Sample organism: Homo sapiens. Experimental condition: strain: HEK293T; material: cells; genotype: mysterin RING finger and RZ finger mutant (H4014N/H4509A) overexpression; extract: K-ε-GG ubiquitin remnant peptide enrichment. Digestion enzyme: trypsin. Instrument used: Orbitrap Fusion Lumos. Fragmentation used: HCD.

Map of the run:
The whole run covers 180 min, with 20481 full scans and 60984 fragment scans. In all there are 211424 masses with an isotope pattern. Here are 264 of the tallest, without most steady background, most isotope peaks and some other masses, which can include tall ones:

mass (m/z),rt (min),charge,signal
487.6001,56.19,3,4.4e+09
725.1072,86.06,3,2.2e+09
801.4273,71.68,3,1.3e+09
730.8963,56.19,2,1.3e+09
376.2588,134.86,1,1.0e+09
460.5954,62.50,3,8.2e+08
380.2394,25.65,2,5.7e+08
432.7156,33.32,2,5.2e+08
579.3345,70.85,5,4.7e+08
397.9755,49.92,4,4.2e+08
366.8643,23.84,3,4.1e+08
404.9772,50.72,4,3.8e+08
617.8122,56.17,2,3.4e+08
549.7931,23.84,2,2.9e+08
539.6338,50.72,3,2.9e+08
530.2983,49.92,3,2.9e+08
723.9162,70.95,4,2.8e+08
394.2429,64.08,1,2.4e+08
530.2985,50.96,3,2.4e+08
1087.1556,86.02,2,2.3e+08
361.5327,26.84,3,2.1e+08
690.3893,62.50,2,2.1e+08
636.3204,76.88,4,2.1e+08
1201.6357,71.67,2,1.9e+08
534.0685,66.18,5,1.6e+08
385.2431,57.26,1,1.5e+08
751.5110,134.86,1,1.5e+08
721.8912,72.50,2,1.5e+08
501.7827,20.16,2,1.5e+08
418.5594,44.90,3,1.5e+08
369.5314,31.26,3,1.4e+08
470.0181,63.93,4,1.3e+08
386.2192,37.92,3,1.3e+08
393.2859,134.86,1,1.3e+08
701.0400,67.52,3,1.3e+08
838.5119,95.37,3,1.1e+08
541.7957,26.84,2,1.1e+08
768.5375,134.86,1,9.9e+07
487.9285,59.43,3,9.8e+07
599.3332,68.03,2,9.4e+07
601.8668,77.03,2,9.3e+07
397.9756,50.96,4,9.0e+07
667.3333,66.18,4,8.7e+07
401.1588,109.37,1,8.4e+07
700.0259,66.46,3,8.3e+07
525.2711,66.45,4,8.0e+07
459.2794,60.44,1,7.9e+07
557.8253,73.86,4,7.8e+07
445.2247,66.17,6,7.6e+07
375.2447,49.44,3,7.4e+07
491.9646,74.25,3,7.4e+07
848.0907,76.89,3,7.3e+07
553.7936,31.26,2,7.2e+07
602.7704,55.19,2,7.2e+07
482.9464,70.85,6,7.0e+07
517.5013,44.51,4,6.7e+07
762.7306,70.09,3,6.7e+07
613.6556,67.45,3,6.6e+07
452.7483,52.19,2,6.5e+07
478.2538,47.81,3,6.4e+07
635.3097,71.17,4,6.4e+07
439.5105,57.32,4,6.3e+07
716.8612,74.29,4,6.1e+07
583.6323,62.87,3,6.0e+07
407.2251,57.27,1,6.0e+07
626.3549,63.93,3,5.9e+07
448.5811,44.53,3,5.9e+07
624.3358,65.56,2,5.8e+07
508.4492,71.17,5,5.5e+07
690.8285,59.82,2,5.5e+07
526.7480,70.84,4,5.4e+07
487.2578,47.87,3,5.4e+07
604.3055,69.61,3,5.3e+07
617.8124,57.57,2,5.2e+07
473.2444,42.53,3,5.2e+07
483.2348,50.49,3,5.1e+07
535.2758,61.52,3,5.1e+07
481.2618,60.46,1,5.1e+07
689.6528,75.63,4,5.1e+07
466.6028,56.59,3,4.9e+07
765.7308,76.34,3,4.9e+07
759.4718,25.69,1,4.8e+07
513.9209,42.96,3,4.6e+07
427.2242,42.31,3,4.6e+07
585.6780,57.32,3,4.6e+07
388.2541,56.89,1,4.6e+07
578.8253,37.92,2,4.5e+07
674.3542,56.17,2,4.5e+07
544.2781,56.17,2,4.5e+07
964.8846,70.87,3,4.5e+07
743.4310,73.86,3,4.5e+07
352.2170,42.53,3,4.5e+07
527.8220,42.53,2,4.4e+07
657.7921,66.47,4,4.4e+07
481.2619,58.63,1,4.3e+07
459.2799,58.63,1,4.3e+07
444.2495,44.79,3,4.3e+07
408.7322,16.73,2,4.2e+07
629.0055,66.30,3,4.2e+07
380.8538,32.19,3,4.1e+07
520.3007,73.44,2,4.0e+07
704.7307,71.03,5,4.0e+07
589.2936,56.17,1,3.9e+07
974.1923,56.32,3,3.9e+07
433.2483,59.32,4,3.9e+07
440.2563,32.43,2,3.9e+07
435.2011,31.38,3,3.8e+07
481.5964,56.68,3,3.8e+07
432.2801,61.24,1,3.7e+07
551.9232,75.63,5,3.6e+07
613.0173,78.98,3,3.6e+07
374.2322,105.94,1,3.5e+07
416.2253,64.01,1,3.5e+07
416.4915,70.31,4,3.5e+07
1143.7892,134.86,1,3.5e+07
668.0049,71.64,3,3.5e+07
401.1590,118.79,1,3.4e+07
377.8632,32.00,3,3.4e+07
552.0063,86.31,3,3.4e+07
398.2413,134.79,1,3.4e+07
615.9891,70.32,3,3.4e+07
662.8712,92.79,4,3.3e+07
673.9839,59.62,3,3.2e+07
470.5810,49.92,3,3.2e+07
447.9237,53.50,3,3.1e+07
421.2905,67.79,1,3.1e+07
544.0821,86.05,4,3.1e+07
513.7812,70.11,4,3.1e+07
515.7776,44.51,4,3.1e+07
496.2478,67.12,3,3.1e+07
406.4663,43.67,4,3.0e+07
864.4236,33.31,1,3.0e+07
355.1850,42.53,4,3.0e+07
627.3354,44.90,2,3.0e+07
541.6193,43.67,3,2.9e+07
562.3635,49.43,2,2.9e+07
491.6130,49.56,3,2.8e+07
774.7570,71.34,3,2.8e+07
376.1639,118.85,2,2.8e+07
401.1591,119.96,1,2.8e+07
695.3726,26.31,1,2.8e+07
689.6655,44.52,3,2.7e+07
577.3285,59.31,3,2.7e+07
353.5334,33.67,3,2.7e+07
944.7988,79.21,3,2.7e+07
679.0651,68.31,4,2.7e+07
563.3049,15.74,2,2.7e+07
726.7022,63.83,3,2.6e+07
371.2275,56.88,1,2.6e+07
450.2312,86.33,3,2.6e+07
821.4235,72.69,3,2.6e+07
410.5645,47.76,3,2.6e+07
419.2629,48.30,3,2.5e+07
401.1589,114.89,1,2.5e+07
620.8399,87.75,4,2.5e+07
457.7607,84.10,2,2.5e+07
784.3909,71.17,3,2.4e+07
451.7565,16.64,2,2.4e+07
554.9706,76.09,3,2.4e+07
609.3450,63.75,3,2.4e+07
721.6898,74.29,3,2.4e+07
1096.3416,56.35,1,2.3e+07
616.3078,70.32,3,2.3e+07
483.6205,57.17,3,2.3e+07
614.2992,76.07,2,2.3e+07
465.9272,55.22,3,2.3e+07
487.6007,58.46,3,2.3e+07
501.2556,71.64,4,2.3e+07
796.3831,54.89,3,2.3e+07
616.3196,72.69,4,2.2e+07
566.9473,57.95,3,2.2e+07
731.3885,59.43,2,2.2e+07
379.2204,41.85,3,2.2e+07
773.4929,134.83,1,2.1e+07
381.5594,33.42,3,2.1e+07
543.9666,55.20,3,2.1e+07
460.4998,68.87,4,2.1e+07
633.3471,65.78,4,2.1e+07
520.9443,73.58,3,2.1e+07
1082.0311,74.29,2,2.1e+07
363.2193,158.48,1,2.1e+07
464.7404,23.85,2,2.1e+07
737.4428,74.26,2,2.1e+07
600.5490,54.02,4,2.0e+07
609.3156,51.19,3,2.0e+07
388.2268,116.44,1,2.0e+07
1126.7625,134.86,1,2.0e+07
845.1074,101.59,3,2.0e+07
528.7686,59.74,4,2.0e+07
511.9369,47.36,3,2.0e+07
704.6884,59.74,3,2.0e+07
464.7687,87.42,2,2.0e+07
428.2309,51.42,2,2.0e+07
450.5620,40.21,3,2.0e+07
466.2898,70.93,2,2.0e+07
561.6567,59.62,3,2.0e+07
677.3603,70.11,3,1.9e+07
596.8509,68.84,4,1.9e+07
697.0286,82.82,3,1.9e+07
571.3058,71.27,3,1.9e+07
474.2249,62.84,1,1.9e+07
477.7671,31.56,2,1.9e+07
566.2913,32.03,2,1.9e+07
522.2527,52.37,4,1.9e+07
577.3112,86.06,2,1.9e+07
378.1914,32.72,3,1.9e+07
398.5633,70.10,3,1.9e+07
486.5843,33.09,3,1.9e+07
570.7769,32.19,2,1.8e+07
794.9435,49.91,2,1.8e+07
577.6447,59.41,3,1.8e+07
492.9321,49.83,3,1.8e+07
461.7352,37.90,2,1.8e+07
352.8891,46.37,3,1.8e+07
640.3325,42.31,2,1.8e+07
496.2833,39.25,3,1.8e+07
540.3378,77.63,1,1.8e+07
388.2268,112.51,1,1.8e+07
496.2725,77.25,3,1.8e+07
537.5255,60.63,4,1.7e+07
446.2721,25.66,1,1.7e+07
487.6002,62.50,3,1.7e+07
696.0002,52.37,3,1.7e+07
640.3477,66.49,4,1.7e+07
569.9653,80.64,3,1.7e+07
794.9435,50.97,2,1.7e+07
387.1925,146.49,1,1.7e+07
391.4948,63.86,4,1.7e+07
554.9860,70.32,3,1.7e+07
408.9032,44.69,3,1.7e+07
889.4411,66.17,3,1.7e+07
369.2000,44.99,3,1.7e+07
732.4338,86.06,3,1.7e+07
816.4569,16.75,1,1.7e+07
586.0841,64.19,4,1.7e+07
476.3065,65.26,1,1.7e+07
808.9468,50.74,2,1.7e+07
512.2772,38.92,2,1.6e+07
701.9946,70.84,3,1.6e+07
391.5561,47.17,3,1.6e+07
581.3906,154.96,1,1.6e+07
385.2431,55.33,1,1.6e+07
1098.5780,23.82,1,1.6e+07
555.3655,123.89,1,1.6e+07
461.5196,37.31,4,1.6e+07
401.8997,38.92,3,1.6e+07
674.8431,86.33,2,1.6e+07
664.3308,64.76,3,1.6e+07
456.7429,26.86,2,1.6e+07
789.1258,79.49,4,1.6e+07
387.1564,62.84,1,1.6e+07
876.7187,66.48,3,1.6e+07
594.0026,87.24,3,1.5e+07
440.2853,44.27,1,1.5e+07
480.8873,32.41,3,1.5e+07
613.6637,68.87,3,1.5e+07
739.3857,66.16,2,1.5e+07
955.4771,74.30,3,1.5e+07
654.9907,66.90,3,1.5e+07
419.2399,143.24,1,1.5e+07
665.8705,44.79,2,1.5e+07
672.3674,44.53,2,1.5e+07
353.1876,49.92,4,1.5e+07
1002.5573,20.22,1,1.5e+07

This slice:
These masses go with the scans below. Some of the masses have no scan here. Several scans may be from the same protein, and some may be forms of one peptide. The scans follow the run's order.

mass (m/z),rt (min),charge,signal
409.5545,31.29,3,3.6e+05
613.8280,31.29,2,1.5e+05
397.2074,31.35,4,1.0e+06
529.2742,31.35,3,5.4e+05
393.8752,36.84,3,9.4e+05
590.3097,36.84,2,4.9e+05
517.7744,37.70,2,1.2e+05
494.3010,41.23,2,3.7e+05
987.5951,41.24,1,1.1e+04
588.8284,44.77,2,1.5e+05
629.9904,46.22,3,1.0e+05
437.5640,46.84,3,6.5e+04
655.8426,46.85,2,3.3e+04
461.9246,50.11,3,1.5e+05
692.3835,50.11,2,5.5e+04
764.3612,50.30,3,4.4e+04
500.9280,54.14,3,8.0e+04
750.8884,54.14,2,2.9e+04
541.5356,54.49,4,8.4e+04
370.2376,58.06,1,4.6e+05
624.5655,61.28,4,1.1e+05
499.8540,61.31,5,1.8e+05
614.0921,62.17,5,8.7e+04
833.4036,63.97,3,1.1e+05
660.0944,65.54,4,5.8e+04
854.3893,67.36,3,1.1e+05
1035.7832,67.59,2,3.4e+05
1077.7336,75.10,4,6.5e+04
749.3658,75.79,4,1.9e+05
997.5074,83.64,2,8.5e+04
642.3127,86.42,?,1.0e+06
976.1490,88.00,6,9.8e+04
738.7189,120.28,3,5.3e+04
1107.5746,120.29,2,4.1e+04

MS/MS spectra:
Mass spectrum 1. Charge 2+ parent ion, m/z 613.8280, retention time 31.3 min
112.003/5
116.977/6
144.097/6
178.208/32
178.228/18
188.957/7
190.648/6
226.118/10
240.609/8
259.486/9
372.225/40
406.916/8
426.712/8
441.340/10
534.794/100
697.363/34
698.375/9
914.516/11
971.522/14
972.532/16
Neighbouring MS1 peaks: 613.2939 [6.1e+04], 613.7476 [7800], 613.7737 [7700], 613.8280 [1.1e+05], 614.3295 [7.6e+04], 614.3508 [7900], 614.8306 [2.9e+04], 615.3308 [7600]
Proposed peptide: SAPGGGSK(gg)VPQK (confidence 90%)
Source protein: Nucleophosmin (NPM1, P06748)
Fragment matches:
m/z 226.118: internal-PQ
m/z 372.225: y(3)
m/z 534.794: y(10)++
m/z 914.516: y(8)
m/z 971.522: y(9)
m/z 972.532: y(9) 13C

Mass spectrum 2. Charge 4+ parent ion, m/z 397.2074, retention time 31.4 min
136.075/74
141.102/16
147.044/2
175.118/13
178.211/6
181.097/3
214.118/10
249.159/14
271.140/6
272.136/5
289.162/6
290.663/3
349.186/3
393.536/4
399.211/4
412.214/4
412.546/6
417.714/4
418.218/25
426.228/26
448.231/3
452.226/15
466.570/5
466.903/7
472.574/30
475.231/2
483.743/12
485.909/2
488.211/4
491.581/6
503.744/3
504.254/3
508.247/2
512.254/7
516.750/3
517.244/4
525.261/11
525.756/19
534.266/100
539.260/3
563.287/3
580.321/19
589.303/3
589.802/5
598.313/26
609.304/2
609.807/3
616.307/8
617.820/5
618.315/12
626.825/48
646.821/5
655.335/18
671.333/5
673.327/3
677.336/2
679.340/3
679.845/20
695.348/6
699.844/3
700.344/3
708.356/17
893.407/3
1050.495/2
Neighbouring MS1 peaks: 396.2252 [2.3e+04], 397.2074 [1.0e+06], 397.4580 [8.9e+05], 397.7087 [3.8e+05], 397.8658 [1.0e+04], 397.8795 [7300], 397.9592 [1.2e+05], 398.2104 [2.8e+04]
Proposed peptide: IYK(gg)TDRDKYNR (confidence 99%)
Source protein: Ubiquitin-conjugating enzyme E2 D3 (UBE2D3, P61077)
Fragment matches:
m/z 136.075: imm Y
m/z 175.118: y(1)
m/z 249.159: a(2)
m/z 272.136: y(2)-NH3
m/z 289.162: y(2)
m/z 290.663: y(4)++
m/z 417.714: y(6)-NH3++
m/z 426.228: y(6)++
m/z 452.226: y(3)
m/z 475.231: y(7)-NH3++
m/z 483.743: y(7)++
m/z 488.211: internal-TDRD
m/z 491.581: y(10)+++
m/z 525.261: y(8)-H2O++
m/z 525.756: y(8)-NH3++
m/z 534.266: y(8)++
m/z 580.321: y(4)
m/z 646.821: y(9)-NH3++
m/z 655.335: y(9)++
m/z 677.336: y(5)-H2O
m/z 695.348: y(5)
m/z 1050.495: y(8)-NH3

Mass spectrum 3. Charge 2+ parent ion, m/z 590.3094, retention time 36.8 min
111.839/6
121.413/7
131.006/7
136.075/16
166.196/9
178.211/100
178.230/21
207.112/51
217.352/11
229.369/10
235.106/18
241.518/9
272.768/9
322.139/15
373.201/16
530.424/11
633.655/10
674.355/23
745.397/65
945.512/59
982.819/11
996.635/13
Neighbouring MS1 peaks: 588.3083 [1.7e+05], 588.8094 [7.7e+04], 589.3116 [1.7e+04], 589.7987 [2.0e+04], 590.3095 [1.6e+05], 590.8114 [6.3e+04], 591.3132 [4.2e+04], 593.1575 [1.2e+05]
Proposed peptide: AYSLAK(gg)EQR (confidence 99%)
Source protein: E3 ubiquitin-protein ligase CHIP (STUB1, Q9UNE7)
Fragment matches:
m/z 136.075: imm Y
m/z 207.112: a(2)
m/z 235.106: b(2)
m/z 322.139: b(3)
m/z 373.201: y(5)++
m/z 674.355: y(4)
m/z 745.397: y(5)
m/z 945.512: y(7)

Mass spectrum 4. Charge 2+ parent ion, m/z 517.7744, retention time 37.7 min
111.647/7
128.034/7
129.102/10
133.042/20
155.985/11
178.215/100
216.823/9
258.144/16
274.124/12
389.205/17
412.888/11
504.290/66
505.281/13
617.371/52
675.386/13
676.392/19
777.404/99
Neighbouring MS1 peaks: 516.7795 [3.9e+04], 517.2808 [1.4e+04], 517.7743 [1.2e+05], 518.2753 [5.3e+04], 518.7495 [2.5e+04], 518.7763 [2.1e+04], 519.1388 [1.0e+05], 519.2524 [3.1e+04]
Proposed peptide: SGLC(cam)LSK(gg)R (confidence 90%)
Source protein: ORC ubiquitin ligase 1 (OBI1, Q5W0B1)
Fragment matches:
m/z 133.042: imm C(cam)
m/z 258.144: b(3)
m/z 274.124: internal-LC(cam)
m/z 389.205: y(5)++
m/z 504.290: y(3)
m/z 617.371: y(4)
m/z 777.404: y(5)

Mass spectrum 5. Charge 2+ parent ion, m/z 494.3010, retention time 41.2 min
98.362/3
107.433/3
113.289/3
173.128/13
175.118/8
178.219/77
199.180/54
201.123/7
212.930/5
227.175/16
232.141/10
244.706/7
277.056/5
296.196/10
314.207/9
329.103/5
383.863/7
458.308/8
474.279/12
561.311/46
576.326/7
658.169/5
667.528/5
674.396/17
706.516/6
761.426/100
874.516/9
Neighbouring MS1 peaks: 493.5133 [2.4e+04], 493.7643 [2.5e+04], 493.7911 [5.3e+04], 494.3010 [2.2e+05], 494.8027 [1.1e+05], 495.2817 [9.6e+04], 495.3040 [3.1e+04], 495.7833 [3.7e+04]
Proposed peptide: LLSISGK(gg)R (confidence 99%)
Source protein: Nucleophosmin (NPM1, P06748)
Fragment matches:
m/z 173.128: internal-LS-CO
m/z 175.118: y(1)
m/z 199.180: a(2)
m/z 201.123: internal-LS
m/z 227.175: b(2)
m/z 296.196: b(3)-H2O
m/z 314.207: b(3)
m/z 474.279: y(3)
m/z 561.311: y(4)
m/z 674.396: y(5)
m/z 761.426: y(6)
m/z 874.516: y(7)

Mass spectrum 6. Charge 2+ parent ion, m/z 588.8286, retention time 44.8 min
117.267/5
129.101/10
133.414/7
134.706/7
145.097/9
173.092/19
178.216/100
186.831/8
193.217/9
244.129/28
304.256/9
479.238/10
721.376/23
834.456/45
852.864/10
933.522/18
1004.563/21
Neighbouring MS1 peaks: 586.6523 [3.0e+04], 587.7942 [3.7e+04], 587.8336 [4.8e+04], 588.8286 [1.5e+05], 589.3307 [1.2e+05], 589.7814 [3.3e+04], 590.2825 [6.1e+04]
Proposed peptide: KDVLTAHPAAPG (confidence 65%)
Source protein: SUN domain-containing protein 1 (SUN1, O94901), if the peptide is right
Fragment matches:
m/z 173.092: y(2)
m/z 244.129: b(2)
m/z 721.376: y(8)
m/z 834.456: y(9)
m/z 933.522: b(9)
m/z 1004.563: b(10)

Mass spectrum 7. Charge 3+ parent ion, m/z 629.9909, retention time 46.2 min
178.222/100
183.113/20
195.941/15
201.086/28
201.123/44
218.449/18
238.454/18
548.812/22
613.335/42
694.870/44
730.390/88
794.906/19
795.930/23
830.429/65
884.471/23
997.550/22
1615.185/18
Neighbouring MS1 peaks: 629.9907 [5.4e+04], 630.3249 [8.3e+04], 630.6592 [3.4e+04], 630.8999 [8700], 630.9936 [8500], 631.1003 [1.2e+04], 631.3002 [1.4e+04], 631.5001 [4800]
Proposed peptide: EVAEAYEVLSDK(gg)HKR (confidence 60%); or EVAEAYEVLSDKHK(gg)R (confidence 40%)
Too few site-determining ions to place the modification firmly.
Source protein: DnaJ homolog subfamily B member 2 (DNAJB2, P25686)
Fragment matches, taking the likeliest candidate:
m/z 201.086: internal-AE
m/z 201.123: a(2)
m/z 548.812: y(8)++
m/z 613.335: y(9)++
m/z 694.870: y(10)++
m/z 730.390: y(11)++
m/z 794.906: y(12)++
m/z 830.429: y(13)++
m/z 884.471: y(6)
m/z 997.550: y(7)

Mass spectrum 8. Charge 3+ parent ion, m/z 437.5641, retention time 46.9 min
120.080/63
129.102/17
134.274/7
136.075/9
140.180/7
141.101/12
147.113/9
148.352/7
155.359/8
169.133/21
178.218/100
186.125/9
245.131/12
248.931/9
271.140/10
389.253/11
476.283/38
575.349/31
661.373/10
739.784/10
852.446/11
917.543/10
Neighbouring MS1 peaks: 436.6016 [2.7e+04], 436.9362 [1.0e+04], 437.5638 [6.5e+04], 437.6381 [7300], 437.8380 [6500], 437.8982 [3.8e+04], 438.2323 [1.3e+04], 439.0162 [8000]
Proposed peptide: LMENTFVSK(gg)K (confidence 99%)
Source protein: DNA replication ATP-dependent helicase/nuclease DNA2 (DNA2, P51530)
Fragment matches:
m/z 120.080: imm F
m/z 129.102: y(1)-H2O
m/z 147.113: y(1)
m/z 245.131: b(2)
m/z 389.253: y(2)
m/z 476.283: y(3)
m/z 575.349: y(4)

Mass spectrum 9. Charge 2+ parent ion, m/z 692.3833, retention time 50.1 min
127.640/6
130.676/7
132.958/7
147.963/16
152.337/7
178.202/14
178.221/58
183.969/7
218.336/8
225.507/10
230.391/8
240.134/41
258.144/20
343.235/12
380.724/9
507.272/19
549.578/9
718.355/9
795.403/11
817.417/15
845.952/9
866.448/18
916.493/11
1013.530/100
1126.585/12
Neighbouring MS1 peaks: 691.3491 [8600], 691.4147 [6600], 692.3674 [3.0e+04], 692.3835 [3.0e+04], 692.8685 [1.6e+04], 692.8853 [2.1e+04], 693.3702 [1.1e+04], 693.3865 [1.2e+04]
Proposed peptide: VSALPVVDEK(gg)GR (confidence 90%)
Source protein: 5'-AMP-activated protein kinase subunit gamma-1 (PRKAG1, P54619)
Fragment matches:
m/z 240.134: b(3)-H2O
m/z 258.144: b(3)
m/z 507.272: y(8)++
m/z 718.355: y(5)
m/z 817.417: y(6)
m/z 916.493: y(7)
m/z 1013.530: y(8)

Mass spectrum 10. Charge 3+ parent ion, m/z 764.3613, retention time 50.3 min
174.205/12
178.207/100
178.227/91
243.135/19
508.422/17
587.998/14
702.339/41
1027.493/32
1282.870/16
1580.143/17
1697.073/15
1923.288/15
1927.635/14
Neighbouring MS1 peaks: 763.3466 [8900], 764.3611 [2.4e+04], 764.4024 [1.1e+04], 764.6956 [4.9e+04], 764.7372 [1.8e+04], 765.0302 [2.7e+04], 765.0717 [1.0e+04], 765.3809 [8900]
Proposed peptide: LEETK(gg)EYQEPEVPESNQK (confidence 60%)
Source protein: Dual specificity protein kinase TTK (TTK, P33981), if the peptide is right
Fragment matches:
m/z 243.135: b(2)
m/z 702.339: y(6)
m/z 1027.493: y(9)

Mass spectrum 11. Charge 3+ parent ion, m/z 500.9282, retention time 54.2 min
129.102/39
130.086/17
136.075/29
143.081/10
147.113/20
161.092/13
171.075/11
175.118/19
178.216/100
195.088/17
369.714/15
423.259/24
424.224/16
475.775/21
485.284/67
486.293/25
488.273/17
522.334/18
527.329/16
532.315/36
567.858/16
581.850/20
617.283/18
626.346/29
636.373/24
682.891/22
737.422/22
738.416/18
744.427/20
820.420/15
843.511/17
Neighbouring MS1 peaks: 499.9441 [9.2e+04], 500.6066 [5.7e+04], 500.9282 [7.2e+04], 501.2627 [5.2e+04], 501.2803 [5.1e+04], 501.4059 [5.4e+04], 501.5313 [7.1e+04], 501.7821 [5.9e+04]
Proposed peptide: SK(gg)ASEFTNVYIK (confidence 99%)
Source protein: Polyadenylate-binding protein 4-like (PABPC4L, P0CB38)
Fragment matches:
m/z 129.102: y(1)-H2O
m/z 130.086: y(1)-NH3
m/z 136.075: imm Y
m/z 147.113: y(1)
m/z 423.259: y(3)
m/z 522.334: y(4)
m/z 617.283: b(5)
m/z 636.373: y(5)
m/z 737.422: y(6)

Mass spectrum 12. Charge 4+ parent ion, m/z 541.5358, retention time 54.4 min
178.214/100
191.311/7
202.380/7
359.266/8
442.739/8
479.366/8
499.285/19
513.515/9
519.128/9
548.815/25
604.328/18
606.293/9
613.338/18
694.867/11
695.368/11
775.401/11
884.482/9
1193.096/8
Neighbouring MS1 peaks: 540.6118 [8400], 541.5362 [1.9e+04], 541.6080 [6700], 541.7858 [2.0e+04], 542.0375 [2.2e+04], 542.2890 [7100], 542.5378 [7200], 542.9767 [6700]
Proposed peptide: FKEVAEAYEVLSDK(gg)HKR (confidence 45%); or FKEVAEAYEVLSDKHK(gg)R (confidence 40%)
Too few site-determining ions to place the modification firmly.
Source protein: DnaJ homolog subfamily B member 2 (DNAJB2, P25686)
Fragment matches, taking the likeliest candidate:
m/z 442.739: y(6)++
m/z 499.285: y(7)++
m/z 548.815: y(8)++
m/z 604.328: y(9)-H2O++
m/z 613.338: y(9)++
m/z 694.867: y(10)++
m/z 695.368: y(10)++ 13C
m/z 775.401: b(7)
m/z 884.482: y(6)

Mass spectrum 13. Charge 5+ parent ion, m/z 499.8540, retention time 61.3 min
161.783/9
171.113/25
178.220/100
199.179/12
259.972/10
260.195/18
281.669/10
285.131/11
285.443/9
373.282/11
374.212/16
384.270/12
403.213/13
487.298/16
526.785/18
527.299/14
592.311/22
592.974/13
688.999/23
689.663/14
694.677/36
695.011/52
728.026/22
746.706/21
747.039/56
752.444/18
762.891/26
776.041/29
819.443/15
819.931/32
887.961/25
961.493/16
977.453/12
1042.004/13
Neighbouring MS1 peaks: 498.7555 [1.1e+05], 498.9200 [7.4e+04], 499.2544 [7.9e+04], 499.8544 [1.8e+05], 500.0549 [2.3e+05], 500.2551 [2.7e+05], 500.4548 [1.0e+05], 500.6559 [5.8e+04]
Proposed peptide: VASGVC(cam)FHLFTSHHYNHQLLK (confidence 99%)
Source protein: Putative ATP-dependent RNA helicase DHX57 (DHX57, Q6P158)
Fragment matches:
m/z 171.113: b(2)
m/z 260.195: y(2)
m/z 373.282: y(3)
m/z 526.785: y(8)++
m/z 592.311: y(14)+++
m/z 694.677: y(16)+++
m/z 695.011: y(16)+++ 13C
m/z 746.706: y(18)+++
m/z 752.444: y(6)
m/z 762.891: y(12)++
m/z 887.961: y(14)++
m/z 961.493: y(15)++

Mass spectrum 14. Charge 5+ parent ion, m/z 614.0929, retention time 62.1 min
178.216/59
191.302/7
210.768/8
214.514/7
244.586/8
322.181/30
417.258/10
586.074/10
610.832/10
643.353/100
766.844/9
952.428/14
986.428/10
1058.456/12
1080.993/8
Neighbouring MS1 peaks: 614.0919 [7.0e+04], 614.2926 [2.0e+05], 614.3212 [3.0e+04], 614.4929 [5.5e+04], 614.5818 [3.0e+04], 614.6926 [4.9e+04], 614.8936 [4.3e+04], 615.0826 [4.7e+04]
Proposed peptide: MSSEMHSLHNHLQSPWSTSFVPEK(gg)R (confidence 60%)
Source protein: ORC ubiquitin ligase 1 (OBI1, Q5W0B1), if the peptide is right
Fragment matches:
m/z 322.181: y(4)++
m/z 417.258: y(2)
m/z 643.353: y(4)
m/z 766.844: b(13)++
m/z 986.428: b(17)-H2O++

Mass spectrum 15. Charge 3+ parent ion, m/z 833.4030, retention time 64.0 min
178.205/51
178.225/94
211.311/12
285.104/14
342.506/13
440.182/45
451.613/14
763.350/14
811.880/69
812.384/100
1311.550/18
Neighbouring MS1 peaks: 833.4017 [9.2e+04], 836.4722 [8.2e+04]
Proposed peptide: YSQAIEALPPDK(gg)YGQNESFAR (confidence 60%)
Source protein: Dual specificity protein kinase TTK (TTK, P33981), if the peptide is right
Fragment matches:
m/z 763.350: b(7)
m/z 811.880: y(13)++
m/z 812.384: y(13)++ 13C

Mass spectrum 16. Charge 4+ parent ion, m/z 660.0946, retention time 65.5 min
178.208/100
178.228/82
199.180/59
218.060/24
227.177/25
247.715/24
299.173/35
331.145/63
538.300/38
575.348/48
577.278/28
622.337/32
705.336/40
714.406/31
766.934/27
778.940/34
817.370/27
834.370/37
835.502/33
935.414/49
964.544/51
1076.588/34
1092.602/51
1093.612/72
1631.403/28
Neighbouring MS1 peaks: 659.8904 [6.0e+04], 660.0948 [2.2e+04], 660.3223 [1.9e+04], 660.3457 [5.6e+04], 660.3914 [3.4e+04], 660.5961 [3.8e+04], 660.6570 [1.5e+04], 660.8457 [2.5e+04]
Proposed peptide: LGQIQK(gg)VHPAIQQFTEQEIC(cam)R (confidence 90%)
Source protein: DNA replication ATP-dependent helicase/nuclease DNA2 (DNA2, P51530)
Fragment matches:
m/z 299.173: b(3)
m/z 538.300: internal-PAIQQ
m/z 577.278: y(4)
m/z 705.336: y(5)
m/z 714.406: b(12)++
m/z 834.370: y(6)
m/z 935.414: y(7)

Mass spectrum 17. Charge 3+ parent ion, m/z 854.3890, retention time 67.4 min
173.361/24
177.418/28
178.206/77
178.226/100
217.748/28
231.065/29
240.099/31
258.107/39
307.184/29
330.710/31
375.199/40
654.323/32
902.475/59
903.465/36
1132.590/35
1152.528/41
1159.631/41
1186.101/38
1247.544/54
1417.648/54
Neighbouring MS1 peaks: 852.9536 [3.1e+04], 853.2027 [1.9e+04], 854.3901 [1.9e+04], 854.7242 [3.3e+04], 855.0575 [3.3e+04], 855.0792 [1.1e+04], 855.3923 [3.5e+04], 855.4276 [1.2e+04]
Proposed peptide: EQTTVDHFWGLDDDGDLK(gg)GGNK (confidence 60%)
Source protein: SUN domain-containing protein 1 (SUN1, O94901), if the peptide is right
Fragment matches:
m/z 240.099: b(2)-H2O
m/z 258.107: b(2)
m/z 375.199: y(4)
m/z 902.475: y(8)
m/z 1152.528: y(20)++
m/z 1247.544: y(11)
m/z 1417.648: y(13)

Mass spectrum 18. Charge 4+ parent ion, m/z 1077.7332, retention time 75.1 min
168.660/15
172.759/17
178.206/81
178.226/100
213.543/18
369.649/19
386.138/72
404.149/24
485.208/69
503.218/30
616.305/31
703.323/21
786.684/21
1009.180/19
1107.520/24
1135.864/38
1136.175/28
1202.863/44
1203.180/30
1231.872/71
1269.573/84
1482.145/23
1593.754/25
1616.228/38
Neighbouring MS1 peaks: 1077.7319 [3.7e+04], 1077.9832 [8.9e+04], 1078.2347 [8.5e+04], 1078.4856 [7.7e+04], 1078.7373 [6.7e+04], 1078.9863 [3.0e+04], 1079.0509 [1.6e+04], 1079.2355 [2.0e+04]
Proposed peptide: (ac)-METVISSDSSPAVENEHPQETPESNNSVYTSFMK(gg)SHR (confidence 60%)
Source protein: 5'-AMP-activated protein kinase subunit gamma-1 (PRKAG1, P54619), if the peptide is right
Fragment matches:
m/z 386.138: b(3)-H2O
m/z 404.149: b(3)
m/z 485.208: b(4)-H2O
m/z 503.218: b(4)
m/z 616.305: b(5)
m/z 703.323: b(6)
m/z 1107.520: y(8)

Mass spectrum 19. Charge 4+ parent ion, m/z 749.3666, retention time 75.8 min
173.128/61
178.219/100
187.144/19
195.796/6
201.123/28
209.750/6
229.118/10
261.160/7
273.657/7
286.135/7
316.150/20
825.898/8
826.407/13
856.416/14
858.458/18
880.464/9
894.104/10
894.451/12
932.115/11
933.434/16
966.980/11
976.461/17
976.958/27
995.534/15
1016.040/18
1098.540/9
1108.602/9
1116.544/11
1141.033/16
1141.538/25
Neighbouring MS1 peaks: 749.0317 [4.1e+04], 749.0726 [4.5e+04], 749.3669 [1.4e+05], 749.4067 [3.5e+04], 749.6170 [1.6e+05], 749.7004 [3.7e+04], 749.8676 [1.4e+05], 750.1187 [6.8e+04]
Proposed peptide: SLDLDGLSK(gg)SSQGSEFLEEPDKLEEK (confidence 90%)
Source protein: ORC ubiquitin ligase 1 (OBI1, Q5W0B1)
Fragment matches:
m/z 173.128: a(2)
m/z 201.123: b(2)
m/z 316.150: b(3)
m/z 858.458: y(7)
m/z 932.115: y(24)+++
m/z 976.461: y(17)++
m/z 976.958: y(17)++ 13C
m/z 1098.540: y(9)-H2O
m/z 1116.544: y(9)
m/z 1141.033: y(19)++
m/z 1141.538: y(19)++ 13C

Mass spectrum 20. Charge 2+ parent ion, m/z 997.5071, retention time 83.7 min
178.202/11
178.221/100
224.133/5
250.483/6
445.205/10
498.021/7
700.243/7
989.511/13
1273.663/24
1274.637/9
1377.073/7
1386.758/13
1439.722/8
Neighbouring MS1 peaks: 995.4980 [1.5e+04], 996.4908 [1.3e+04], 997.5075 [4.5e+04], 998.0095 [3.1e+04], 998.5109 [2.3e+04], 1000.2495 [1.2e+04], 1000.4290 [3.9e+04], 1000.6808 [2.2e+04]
Proposed peptide: SDK(gg)YIEELESQVAQLK (confidence 60%)
Source protein: ORC ubiquitin ligase 1 (OBI1, Q5W0B1), if the peptide is right
Fragment matches:
m/z 445.205: b(3)
m/z 1273.663: y(11)
m/z 1386.758: y(12)

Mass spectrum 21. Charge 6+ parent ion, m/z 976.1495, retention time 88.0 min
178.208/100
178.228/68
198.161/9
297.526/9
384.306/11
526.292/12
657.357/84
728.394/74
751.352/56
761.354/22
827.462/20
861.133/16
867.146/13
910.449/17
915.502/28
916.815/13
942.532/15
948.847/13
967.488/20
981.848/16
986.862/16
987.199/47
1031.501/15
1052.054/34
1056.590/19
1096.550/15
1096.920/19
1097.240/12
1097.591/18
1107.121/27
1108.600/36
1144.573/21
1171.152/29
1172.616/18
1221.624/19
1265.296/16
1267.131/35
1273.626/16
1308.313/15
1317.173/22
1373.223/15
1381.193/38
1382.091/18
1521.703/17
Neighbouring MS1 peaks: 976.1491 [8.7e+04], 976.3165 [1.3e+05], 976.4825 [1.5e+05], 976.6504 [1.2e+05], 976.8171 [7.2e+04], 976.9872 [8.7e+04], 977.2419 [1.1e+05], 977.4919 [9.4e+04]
Proposed peptide: no confident match

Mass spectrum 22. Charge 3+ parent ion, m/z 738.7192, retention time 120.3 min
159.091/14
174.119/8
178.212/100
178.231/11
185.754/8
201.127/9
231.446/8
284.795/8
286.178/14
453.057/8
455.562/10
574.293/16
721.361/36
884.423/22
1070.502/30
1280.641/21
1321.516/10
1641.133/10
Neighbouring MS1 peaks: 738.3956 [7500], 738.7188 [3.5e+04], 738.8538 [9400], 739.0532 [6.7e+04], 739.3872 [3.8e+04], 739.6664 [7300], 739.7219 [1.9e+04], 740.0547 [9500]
Proposed peptide: TALMSLFGIPLWYFSQSPR (confidence 90%)
Source protein: SUN domain-containing protein 1 (SUN1, O94901)
Fragment matches:
m/z 159.091: imm W
m/z 286.178: b(3)
m/z 574.293: y(5)
m/z 721.361: y(6)
m/z 884.423: y(7)
m/z 1070.502: y(8)
m/z 1280.641: y(10)

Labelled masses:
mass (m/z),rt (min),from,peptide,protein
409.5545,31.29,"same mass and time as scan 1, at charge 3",SAPGGGSK(gg)VPQK,NPM1
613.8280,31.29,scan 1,SAPGGGSK(gg)VPQK,NPM1
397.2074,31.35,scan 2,IYK(gg)TDRDKYNR,UBE2D3
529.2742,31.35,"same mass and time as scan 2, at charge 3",IYK(gg)TDRDKYNR,UBE2D3
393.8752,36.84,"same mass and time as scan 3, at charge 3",AYSLAK(gg)EQR,STUB1
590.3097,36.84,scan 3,AYSLAK(gg)EQR,STUB1
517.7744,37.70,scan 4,SGLC(cam)LSK(gg)R,OBI1
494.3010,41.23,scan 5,LLSISGK(gg)R,NPM1
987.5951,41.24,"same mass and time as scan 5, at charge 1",LLSISGK(gg)R,NPM1
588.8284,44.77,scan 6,KDVLTAHPAAPG (uncertain),"SUN1, if the peptide is right"
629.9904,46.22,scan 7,EVAEAYEVLSDK(gg)HKR (site uncertain),DNAJB2
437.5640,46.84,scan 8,LMENTFVSK(gg)K,DNA2
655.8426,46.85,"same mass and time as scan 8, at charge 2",LMENTFVSK(gg)K,DNA2
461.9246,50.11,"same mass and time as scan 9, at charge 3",VSALPVVDEK(gg)GR,PRKAG1
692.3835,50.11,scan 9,VSALPVVDEK(gg)GR,PRKAG1
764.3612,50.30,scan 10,LEETK(gg)EYQEPEVPESNQK (uncertain),"TTK, if the peptide is right"
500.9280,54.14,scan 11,SK(gg)ASEFTNVYIK,PABPC4L
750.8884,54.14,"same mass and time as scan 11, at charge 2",SK(gg)ASEFTNVYIK,PABPC4L
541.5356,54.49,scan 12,FKEVAEAYEVLSDK(gg)HKR (site uncertain),DNAJB2
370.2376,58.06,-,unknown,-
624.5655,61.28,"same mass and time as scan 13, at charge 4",VASGVC(cam)FHLFTSHHYNHQLLK,DHX57
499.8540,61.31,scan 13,VASGVC(cam)FHLFTSHHYNHQLLK,DHX57
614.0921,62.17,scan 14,MSSEMHSLHNHLQSPWSTSFVPEK(gg)R (uncertain),"OBI1, if the peptide is right"
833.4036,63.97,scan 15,YSQAIEALPPDK(gg)YGQNESFAR (uncertain),"TTK, if the peptide is right"
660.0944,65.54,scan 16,LGQIQK(gg)VHPAIQQFTEQEIC(cam)R,DNA2
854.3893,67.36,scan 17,EQTTVDHFWGLDDDGDLK(gg)GGNK (uncertain),"SUN1, if the peptide is right"
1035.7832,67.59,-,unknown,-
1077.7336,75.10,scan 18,(ac)-METVISSDSSPAVENEHPQETPESNNSVYTSFMK(gg)SHR (uncertain),"PRKAG1, if the peptide is right"
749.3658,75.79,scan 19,SLDLDGLSK(gg)SSQGSEFLEEPDKLEEK,OBI1
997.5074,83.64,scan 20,SDK(gg)YIEELESQVAQLK (uncertain),"OBI1, if the peptide is right"
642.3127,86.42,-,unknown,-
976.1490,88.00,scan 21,unknown,-
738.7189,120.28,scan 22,TALMSLFGIPLWYFSQSPR,SUN1
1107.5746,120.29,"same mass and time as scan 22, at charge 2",TALMSLFGIPLWYFSQSPR,SUN1

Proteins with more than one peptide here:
- Scans 1 and 5: 2 peptides of Nucleophosmin (NPM1, P06748). These scans cover residues 135-154 of its 294 residues.
- Scans 4 and 19: 2 peptides of ORC ubiquitin ligase 1 (OBI1, Q5W0B1). These scans cover residues 503-510 and 561-586 of its 726 residues. Scans 14 and 20 may belong here too.
- Scans 7 and 12: 2 peptides of DnaJ homolog subfamily B member 2 (DNAJB2, P25686). These scans cover residues 46-62 of its 324 residues.
- Scans 8 and 16: 2 peptides of DNA replication ATP-dependent helicase/nuclease DNA2 (DNA2, P51530). These scans cover residues 581-590 and 699-719 of its 1060 residues.